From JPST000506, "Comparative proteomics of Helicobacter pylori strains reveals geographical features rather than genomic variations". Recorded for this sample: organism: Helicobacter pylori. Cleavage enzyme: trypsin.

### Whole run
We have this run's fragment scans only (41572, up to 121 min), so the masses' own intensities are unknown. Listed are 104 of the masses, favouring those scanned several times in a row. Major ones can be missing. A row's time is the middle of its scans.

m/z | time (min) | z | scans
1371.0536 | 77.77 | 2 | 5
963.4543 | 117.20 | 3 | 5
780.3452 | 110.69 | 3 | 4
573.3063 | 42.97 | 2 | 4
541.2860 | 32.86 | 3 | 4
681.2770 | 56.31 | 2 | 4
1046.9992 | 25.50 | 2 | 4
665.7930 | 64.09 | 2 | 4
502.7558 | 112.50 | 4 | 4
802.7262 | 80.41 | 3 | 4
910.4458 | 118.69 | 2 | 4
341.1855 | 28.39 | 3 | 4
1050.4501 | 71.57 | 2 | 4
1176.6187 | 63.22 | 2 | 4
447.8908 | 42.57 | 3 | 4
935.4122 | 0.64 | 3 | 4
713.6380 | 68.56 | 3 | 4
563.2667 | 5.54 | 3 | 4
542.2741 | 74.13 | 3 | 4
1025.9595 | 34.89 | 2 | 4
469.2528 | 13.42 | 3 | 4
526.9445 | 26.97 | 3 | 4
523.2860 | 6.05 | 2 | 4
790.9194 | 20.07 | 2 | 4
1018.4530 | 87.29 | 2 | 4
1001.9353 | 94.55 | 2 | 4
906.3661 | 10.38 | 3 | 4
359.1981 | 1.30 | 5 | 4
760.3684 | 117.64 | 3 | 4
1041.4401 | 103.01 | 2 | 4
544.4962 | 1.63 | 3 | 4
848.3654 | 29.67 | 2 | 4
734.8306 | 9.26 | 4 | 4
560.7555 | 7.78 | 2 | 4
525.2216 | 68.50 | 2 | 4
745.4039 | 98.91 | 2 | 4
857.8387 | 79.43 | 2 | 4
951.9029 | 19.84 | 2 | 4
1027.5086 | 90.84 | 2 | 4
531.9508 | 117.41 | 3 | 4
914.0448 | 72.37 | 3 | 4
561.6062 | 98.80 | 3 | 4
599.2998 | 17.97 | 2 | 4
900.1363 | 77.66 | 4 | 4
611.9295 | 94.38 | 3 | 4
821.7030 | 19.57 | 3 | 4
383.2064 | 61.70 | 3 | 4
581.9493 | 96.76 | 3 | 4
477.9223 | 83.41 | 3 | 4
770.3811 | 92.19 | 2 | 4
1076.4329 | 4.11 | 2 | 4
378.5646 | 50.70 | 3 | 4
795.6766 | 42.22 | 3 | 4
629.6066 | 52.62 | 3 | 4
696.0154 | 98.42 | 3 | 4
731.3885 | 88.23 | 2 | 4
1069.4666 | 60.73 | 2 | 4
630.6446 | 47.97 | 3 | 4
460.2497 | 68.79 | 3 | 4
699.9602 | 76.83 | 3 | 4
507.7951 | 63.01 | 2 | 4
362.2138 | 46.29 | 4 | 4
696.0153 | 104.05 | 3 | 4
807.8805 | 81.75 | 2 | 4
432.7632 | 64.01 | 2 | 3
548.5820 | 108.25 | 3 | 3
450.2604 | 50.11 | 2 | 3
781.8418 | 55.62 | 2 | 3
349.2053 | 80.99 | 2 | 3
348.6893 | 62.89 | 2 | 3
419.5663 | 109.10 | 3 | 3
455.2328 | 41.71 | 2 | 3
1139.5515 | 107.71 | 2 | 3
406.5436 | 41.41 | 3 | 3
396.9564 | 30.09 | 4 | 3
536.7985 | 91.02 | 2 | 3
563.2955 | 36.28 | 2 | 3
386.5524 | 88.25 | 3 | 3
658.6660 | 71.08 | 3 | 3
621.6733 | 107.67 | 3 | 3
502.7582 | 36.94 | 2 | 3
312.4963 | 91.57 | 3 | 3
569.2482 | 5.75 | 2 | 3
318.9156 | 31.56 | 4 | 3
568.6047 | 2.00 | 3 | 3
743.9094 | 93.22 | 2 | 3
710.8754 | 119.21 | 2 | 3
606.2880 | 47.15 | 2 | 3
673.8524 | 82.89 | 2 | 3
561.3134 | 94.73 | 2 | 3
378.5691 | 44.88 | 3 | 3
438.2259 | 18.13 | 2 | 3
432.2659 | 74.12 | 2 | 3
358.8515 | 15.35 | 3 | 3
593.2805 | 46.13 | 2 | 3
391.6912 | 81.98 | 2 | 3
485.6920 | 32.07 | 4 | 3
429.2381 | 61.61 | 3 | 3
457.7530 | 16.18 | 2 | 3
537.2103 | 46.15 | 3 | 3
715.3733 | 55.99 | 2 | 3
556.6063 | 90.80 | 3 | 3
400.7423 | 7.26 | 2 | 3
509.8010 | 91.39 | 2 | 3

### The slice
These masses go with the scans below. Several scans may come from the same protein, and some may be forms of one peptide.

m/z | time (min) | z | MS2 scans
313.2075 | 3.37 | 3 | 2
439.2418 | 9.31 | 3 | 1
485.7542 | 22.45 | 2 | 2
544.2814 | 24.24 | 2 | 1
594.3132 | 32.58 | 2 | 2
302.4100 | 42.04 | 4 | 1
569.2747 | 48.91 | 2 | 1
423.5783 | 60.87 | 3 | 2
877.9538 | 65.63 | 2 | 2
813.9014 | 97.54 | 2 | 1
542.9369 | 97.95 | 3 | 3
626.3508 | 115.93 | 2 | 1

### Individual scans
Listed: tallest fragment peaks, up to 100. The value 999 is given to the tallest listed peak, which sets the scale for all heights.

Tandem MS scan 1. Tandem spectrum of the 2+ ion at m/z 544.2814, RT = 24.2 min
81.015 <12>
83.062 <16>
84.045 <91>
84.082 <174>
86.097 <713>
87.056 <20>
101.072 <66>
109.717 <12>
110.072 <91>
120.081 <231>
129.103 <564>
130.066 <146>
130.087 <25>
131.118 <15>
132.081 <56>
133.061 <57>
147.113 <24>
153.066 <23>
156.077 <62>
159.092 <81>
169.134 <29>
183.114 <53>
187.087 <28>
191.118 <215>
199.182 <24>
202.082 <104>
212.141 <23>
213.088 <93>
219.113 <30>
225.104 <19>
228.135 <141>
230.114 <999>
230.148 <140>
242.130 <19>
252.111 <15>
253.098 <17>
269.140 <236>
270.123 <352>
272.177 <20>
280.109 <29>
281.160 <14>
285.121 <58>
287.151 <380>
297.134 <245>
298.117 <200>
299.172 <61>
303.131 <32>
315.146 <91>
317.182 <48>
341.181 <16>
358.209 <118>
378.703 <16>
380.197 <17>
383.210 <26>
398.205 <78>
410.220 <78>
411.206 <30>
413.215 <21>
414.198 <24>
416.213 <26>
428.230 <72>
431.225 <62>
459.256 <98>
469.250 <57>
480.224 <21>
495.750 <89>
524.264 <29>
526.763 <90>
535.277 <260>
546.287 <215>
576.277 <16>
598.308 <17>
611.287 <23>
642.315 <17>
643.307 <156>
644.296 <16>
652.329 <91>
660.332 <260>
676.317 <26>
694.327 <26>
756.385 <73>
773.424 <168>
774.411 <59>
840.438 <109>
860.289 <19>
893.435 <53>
Rank 1: QWLNSTKPN (prob. 99%)
Peak labels: 230.114 is y2, 86.097 is imm. L/I, 287.151 is a2, 535.277 is prec-H2O++, 660.332 is y6, 297.134 is b2-H2O, 546.287 is y5, 298.117 is b2-NH3, 84.082 is imm. K-NH3, 773.424 is y7, 643.307 is y6-NH3, 228.135 is int. LN, 358.209 is y3, 840.438 is b7-H2O, 202.082 is int. NS, 459.256 is y4, 213.088 is y2-NH3, 315.146 is b2, 84.045 is imm. Q-NH3, 159.092 is imm. W, 410.220 is b3-H2O, 756.385 is y7-NH3, 428.230 is b3, 101.072 is a1, 431.225 is int. NSTK, 299.172 is int. STK-H2O, 285.121 is int. NST-H2O, 133.061 is y1, 469.250 is b8-H2O++, 317.182 is int. STK, 303.131 is int. NST, 411.206 is b3-NH3, 524.264 is b4-H2O, 416.213 is int. LNST, 87.056 is imm. N, 642.315 is y6-H2O, 378.703 is y7-NH3++, 341.181 is y3-NH3

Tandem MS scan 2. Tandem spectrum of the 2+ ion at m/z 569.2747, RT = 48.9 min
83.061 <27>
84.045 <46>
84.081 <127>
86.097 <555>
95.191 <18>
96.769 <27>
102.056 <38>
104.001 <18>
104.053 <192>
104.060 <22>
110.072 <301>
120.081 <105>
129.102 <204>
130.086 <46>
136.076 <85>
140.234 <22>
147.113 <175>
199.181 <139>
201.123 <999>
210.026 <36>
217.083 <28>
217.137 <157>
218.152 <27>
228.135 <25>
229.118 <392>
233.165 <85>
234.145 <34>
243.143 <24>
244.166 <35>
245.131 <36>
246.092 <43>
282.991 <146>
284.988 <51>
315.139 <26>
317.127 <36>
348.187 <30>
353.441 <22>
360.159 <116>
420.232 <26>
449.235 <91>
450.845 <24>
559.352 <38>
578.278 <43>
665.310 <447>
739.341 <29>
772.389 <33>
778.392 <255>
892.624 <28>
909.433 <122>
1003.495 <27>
Rank 1: DLMLSETNSK (prob. 99%)
Peak labels: 201.123 is a2, 86.097 is imm. L/I, 665.310 is y6, 229.118 is b2, 778.392 is y7, 129.102 is y1-H2O, 104.053 is imm. M, 147.113 is y1, 217.137 is int. LM-CO, 84.081 is imm. K-NH3, 909.433 is y8, 360.159 is b3, 449.235 is y4, 84.045 is imm. E-H2O, 130.086 is y1-NH3, 578.278 is y5, 102.056 is imm. E, 245.131 is int. LM, 234.145 is y2, 348.187 is y3, 217.083 is int. SE

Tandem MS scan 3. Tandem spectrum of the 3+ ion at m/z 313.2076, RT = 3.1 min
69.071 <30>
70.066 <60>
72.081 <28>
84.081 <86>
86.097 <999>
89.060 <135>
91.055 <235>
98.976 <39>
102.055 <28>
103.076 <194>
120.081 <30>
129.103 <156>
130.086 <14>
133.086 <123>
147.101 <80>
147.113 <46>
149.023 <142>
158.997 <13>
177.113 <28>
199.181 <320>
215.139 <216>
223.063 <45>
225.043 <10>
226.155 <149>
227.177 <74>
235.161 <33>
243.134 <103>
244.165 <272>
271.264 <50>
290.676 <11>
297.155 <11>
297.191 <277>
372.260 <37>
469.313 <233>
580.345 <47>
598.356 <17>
Rank 1: LILEPKPK (prob. 99%)
Peak labels: 86.097 is imm. L/I, 199.181 is a2, 244.165 is y2, 469.313 is y4, 215.139 is int. LE-CO, 129.103 is y1-H2O, 226.155 is y2-H2O, 243.134 is int. LE, 84.081 is imm. K-NH3, 227.177 is b2, 70.066 is imm. P, 580.345 is y5-H2O, 147.113 is y1, 372.260 is y3, 235.161 is y4++, 102.055 is imm. E, 598.356 is y5, 130.086 is y1-NH3, 290.676 is y5-H2O++

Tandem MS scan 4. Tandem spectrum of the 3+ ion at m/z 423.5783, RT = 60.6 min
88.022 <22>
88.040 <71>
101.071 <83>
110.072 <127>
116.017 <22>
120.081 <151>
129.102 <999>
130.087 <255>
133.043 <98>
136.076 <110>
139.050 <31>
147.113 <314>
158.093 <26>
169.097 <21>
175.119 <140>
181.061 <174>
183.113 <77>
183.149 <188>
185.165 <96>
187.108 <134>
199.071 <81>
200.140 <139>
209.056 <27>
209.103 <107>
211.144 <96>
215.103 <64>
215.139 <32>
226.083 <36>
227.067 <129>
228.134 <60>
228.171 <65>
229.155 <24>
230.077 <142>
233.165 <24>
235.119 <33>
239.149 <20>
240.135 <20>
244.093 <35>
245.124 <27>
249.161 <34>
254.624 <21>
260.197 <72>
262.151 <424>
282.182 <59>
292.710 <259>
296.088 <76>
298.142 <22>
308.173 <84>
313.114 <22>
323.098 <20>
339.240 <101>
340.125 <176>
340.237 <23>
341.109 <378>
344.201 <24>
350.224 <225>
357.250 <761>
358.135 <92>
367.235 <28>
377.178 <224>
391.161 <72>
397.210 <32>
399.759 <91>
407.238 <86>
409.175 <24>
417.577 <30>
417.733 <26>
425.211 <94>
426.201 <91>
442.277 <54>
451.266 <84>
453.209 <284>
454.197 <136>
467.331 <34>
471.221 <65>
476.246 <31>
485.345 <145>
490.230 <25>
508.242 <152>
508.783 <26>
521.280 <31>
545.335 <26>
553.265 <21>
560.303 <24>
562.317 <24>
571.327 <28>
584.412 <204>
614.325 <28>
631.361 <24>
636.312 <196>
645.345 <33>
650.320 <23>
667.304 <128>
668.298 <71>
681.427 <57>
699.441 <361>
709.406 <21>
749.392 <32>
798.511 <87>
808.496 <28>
Rank 1: QDNLVDVKPLK (prob. 99%)
Peak labels: 129.102 is y1-H2O, 357.250 is y3, 341.109 is b3-NH3, 699.441 is y6, 147.113 is y1, 453.209 is b4-H2O, 292.710 is y5++, 130.087 is y1-NH3, 350.224 is y6++, 584.412 is y5, 183.149 is int. PL-CO, 340.125 is b3-H2O, 485.345 is y4, 230.077 is int. DN, 200.140 is int. NL-CO, 454.197 is b4-NH3, 187.108 is int. VD-CO, 227.067 is b2-NH3, 667.304 is b6-H2O, 339.240 is y3-H2O, 211.144 is int. PL, 358.135 is b3, 399.759 is y7++, 798.511 is y7, 101.071 is a1, 260.197 is y2, 88.040 is imm. D, 471.221 is b4, 228.171 is int. VK, 215.103 is int. VD, 228.134 is int. NL, 681.427 is y6-H2O, 226.083 is b2-H2O, 244.093 is b2, 467.331 is y4-H2O, 417.577 is prec-H2O+++, 562.317 is y10-NH3++, 553.265 is b5-NH3

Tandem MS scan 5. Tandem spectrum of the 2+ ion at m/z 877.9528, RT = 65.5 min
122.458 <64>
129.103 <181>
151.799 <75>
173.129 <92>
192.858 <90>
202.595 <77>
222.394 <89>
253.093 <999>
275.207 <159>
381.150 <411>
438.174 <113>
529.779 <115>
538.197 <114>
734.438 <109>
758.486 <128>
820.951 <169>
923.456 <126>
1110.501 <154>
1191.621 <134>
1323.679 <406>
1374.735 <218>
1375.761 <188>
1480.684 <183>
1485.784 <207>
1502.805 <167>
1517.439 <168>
Rank 1: DHQGSETIEIGEAIKK (prob. 90%)
Peak labels: 253.093 is b2, 381.150 is b3, 1374.735 is y13, 1485.784 is y14-NH3, 1480.684 is b14, 129.103 is y1-H2O, 1502.805 is y14, 275.207 is y2, 1110.501 is b10, 758.486 is y7, 438.174 is b4

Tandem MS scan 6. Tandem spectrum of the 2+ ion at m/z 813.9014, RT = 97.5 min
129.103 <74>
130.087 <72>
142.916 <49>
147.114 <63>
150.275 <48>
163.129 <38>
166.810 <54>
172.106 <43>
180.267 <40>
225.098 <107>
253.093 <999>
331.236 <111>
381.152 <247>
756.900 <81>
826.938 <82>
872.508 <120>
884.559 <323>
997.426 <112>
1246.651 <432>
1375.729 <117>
Compared with scan 5, this peptide measures about 128.10 Da lighter. Recurring here: that scan's b2 and b3. Shifted by that mass: scan 5's y13 to 1246.651 (y12 here).
Rank 1: DHQGSETIEIGEAIK (prob. 90%)
Peak labels: 253.093 is b2, 1246.651 is y12, 381.152 is b3, 872.508 is y8, 997.426 is b9, 331.236 is y3, 225.098 is a2, 129.103 is y1-H2O, 130.087 is y1-NH3, 147.114 is y1

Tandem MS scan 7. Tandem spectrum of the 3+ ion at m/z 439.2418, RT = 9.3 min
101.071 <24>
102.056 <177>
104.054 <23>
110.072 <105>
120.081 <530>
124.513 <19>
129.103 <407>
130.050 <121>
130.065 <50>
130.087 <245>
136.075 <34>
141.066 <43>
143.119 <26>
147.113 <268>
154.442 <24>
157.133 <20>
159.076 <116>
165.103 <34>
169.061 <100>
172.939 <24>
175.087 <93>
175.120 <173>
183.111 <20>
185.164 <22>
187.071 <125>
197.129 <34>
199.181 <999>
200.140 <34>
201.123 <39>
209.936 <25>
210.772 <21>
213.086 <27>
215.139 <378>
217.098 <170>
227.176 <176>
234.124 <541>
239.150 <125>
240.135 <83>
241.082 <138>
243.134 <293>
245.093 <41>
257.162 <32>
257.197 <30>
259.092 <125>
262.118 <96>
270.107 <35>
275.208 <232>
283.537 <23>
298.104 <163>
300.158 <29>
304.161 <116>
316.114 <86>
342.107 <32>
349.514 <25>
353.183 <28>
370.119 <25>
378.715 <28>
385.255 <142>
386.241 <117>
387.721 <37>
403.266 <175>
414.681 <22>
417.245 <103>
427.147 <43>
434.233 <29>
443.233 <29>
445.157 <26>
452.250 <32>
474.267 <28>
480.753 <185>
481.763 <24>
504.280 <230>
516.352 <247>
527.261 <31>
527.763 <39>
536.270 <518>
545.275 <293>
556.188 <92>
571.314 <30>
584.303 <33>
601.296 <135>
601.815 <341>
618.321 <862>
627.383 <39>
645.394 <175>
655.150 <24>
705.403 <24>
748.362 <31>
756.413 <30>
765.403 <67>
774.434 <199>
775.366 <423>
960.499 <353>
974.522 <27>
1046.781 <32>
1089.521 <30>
Rank 1: ILEGEEEIQKK (prob. 99%)
Peak labels: 199.181 is a2, 536.270 is y9-H2O++, 129.103 is y1-H2O, 960.499 is y8, 601.815 is y10++, 545.275 is y9++, 147.113 is y1, 516.352 is y4, 130.087 is y1-NH3, 275.208 is y2, 774.434 is y6, 480.753 is y8++, 102.056 is imm. E, 227.176 is b2, 403.266 is y3, 645.394 is y5, 298.104 is int. EGE-H2O, 385.255 is y3-H2O, 386.241 is y3-NH3, 316.114 is int. EGE, 627.383 is y5-H2O, 387.721 is y6++, 257.197 is y2-H2O, 443.233 is y7-H2O++, 300.158 is int. LEG, 378.715 is y6-H2O++, 445.157 is int. EGEE, 101.071 is imm. Q

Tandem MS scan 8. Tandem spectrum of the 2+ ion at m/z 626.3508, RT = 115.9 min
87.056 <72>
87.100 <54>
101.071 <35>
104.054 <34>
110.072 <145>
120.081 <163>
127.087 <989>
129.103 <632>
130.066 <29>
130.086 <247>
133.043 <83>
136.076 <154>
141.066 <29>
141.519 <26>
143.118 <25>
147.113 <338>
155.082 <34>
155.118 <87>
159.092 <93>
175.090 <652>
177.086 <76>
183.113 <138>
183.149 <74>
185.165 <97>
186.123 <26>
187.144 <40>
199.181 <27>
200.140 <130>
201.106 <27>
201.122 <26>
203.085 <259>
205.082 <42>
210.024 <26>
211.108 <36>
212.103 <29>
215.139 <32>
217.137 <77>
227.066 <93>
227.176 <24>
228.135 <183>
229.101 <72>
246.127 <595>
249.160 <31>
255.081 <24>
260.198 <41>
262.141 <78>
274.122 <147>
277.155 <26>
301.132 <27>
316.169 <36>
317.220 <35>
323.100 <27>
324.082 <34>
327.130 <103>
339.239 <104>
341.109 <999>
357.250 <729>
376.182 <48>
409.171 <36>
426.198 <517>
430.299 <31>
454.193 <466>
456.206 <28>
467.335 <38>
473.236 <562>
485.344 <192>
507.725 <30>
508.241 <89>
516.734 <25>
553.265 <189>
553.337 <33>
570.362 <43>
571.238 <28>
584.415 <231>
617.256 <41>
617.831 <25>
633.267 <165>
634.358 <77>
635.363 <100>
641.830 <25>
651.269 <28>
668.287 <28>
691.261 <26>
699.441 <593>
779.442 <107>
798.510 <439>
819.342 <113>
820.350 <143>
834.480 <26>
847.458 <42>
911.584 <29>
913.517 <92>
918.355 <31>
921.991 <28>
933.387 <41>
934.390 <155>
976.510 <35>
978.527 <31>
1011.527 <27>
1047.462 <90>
Compared with scan 4, the neutral mass is about 17.03 Da lighter. Recurring here: that scan's y1, y2, y3, y4, y5, y6 and y7. Shifted by that mass: that scan's b2 to 227.066, b3 to 341.109, b4 to 454.193.
Rank 1: (-17.03)-QDNLVDVKPLK (prob. 99%)
Peak labels: 341.109 is b3, 357.250 is y3, 129.103 is y1-H2O, 699.441 is y6, 426.198 is a4, 454.193 is b4, 798.510 is y7, 147.113 is y1, 130.086 is y1-NH3, 584.415 is y5, 485.344 is y4, 553.265 is b5, 339.239 is y3-H2O, 227.066 is b2, 87.056 is imm. N, 260.198 is y2, 467.335 is y4-H2O, 101.071 is imm. Q, 324.082 is b3-NH3, 911.584 is y8, 668.287 is b6, 651.269 is b6-NH3, 323.100 is b3-H2O, 617.831 is prec-NH3++
Further peaks fit a co-eluting peptide: AMLNWC(+57.02)PNDK, 2+, precursor 624.78. Ions: 203.085 is b2, 262.141 is y2, 316.169 is b3, 376.182 is y3, 473.236 is y4, 633.267 is y5, 819.342 is y6, 933.387 is y7

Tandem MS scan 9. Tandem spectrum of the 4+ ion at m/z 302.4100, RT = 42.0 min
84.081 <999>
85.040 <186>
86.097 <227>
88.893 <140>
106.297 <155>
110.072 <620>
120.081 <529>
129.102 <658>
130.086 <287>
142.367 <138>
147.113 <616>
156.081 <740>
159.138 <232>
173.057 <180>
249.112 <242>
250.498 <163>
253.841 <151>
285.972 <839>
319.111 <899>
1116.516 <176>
Rank 1: none found

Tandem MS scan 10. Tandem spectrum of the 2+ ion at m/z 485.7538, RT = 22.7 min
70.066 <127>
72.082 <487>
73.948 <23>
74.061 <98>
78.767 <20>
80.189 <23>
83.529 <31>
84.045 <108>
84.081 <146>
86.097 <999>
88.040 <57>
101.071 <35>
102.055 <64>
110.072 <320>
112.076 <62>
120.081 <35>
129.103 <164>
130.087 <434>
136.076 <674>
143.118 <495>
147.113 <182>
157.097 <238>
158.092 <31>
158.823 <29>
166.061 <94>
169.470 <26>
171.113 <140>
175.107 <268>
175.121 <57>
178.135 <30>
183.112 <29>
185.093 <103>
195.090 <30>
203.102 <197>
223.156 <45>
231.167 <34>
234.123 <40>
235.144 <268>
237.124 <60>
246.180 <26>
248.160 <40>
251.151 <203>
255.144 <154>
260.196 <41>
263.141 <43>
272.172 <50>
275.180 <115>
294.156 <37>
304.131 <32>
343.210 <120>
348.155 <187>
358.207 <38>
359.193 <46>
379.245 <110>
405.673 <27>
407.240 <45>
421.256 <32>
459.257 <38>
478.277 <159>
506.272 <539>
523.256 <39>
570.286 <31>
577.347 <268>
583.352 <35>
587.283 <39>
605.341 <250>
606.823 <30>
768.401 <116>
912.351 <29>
Rank 1: TTYVYAPR (prob. 99%)
Peak labels: 136.076 is imm. Y, 506.272 is y4, 72.082 is imm. V, 175.107 is a2, 605.341 is y5, 203.102 is b2, 348.155 is b3-H2O, 255.144 is y2-NH3, 70.066 is imm. P, 343.210 is y3, 768.401 is y6, 185.093 is b2-H2O, 74.061 is a1, 175.121 is y1, 272.172 is y2, 158.092 is y1-NH3

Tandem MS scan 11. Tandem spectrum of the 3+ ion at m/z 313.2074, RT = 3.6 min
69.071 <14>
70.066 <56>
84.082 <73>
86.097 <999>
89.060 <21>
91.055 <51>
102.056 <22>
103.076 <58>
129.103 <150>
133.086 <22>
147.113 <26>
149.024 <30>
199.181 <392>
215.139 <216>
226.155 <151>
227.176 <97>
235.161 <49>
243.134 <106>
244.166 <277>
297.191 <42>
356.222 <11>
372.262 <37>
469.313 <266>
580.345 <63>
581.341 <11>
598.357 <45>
The same precursor as scan 3. The peaks in common include that scan's b2, y1, y2, y3, y4, y4++ and y5.
Rank 1: LILEPKPK (prob. 99%)
Peak labels: 86.097 is imm. L/I, 199.181 is a2, 244.166 is y2, 469.313 is y4, 215.139 is int. LE-CO, 226.155 is y2-H2O, 129.103 is y1-H2O, 243.134 is int. LE, 227.176 is b2, 84.082 is imm. K-NH3, 580.345 is y5-H2O, 70.066 is imm. P, 235.161 is y4++, 598.357 is y5, 372.262 is y3, 147.113 is y1, 102.056 is imm. E, 356.222 is y6++

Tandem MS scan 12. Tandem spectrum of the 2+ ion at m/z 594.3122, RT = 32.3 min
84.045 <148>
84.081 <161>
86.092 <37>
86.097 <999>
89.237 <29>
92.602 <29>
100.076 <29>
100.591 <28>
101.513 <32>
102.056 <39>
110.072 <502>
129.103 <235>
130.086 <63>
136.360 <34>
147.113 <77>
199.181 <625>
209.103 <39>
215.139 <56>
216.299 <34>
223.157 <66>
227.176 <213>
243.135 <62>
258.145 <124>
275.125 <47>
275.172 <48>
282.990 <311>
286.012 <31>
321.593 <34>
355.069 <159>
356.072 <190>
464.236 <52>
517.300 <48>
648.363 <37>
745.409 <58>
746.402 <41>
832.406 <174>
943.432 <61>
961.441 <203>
Relative to scan 7, the neutral mass is about 128.09 Da lighter. The peaks in common include that scan's b2 and y1. Shifted by that mass: scan 7's y3 to 275.172 (y2 here), y5 to 517.300 (y4 here), y8 to 832.406 (y7 here).
Rank 1: ILEGEEEIQK (prob. 99%)
Peak labels: 86.097 is imm. L/I, 199.181 is a2, 129.103 is y1-H2O, 227.176 is b2, 961.441 is y8, 832.406 is y7, 84.081 is imm. K-NH3, 84.045 is imm. E-H2O, 258.145 is y2-NH3, 147.113 is y1, 130.086 is y1-NH3, 243.135 is int. LE, 943.432 is y8-H2O, 215.139 is int. LE-CO, 517.300 is y4, 275.172 is y2, 102.056 is imm. E

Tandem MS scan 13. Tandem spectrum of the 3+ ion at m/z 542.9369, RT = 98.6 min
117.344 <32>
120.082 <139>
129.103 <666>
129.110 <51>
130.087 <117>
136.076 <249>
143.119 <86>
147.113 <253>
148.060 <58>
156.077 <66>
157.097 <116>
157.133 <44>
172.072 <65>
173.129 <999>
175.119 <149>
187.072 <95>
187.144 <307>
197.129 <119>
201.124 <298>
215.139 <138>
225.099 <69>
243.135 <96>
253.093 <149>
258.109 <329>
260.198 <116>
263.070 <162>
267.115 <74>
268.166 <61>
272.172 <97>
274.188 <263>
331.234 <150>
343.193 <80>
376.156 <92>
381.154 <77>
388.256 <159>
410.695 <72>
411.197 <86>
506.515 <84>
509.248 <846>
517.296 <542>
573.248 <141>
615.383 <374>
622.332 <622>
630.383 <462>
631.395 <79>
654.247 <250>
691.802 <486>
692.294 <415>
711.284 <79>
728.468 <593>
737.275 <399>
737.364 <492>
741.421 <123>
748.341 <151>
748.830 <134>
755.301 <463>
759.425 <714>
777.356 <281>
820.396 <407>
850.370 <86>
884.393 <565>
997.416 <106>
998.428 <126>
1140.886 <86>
The same neutral mass as scan 6, in a different charge state. Recurring here: that scan's b2, b3, b9, y1 and y3.
Rank 1: DHQGSETIEIGEAIK (prob. 99%)
Peak labels: 759.425 is y7, 129.103 is y1-H2O, 517.296 is y5, 755.301 is b7, 630.383 is y6, 258.109 is int. GEA, 147.113 is y1, 654.247 is b6, 331.234 is y3, 253.093 is b2, 998.428 is b9 iso1, 741.421 is y7-H2O, 130.087 is y1-NH3, 260.198 is y2, 997.416 is b9, 850.370 is b8-H2O, 381.154 is b3, 225.099 is a2

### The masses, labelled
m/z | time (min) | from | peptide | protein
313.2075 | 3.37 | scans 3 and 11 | LILEPKPK | Uncharacterized protein (A0AAE7P7T9)
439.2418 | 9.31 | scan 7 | ILEGEEEIQKK | HAD-IA family hydrolase (A0A7K1P1K4)
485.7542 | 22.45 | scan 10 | TTYVYAPR | HAD-IA family hydrolase (A0A7K1P1K4)
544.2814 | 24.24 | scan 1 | QWLNSTKPN | Uncharacterized protein (A0AAE7P7T9)
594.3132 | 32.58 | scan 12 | ILEGEEEIQK | HAD-IA family hydrolase (A0A7K1P1K4)
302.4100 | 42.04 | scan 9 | unknown | -
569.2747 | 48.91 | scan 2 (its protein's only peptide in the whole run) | DLMLSETNSK | Flagellar motor switch protein FliM (A0A1A9HC06) (rests on one peptide)
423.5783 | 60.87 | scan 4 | QDNLVDVKPLK | a variant or close relative of Uncharacterized protein (A0AAE7P7T9)
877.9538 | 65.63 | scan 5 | DHQGSETIEIGEAIKK | Uncharacterized protein (A0AAE7P7T9)
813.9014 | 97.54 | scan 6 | DHQGSETIEIGEAIK | Uncharacterized protein (A0AAE7P7T9)
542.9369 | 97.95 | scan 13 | DHQGSETIEIGEAIK | Uncharacterized protein (A0AAE7P7T9)
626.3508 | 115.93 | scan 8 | (-17.03)-QDNLVDVKPLK | a variant or close relative of Uncharacterized protein (A0AAE7P7T9)

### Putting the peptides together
- Scans 1, 3, 4, 5, 6, 8, 11 and 13: 5 peptides of Uncharacterized protein (HG562_03020, A0AAE7P7T9) or of its close relatives.
- Scans 7, 10 and 12: 3 peptides of HAD-IA family hydrolase (F7218_05760, A0A7K1P1K4). These scans cover residues 303-310 and 331-341 of its 592 residues.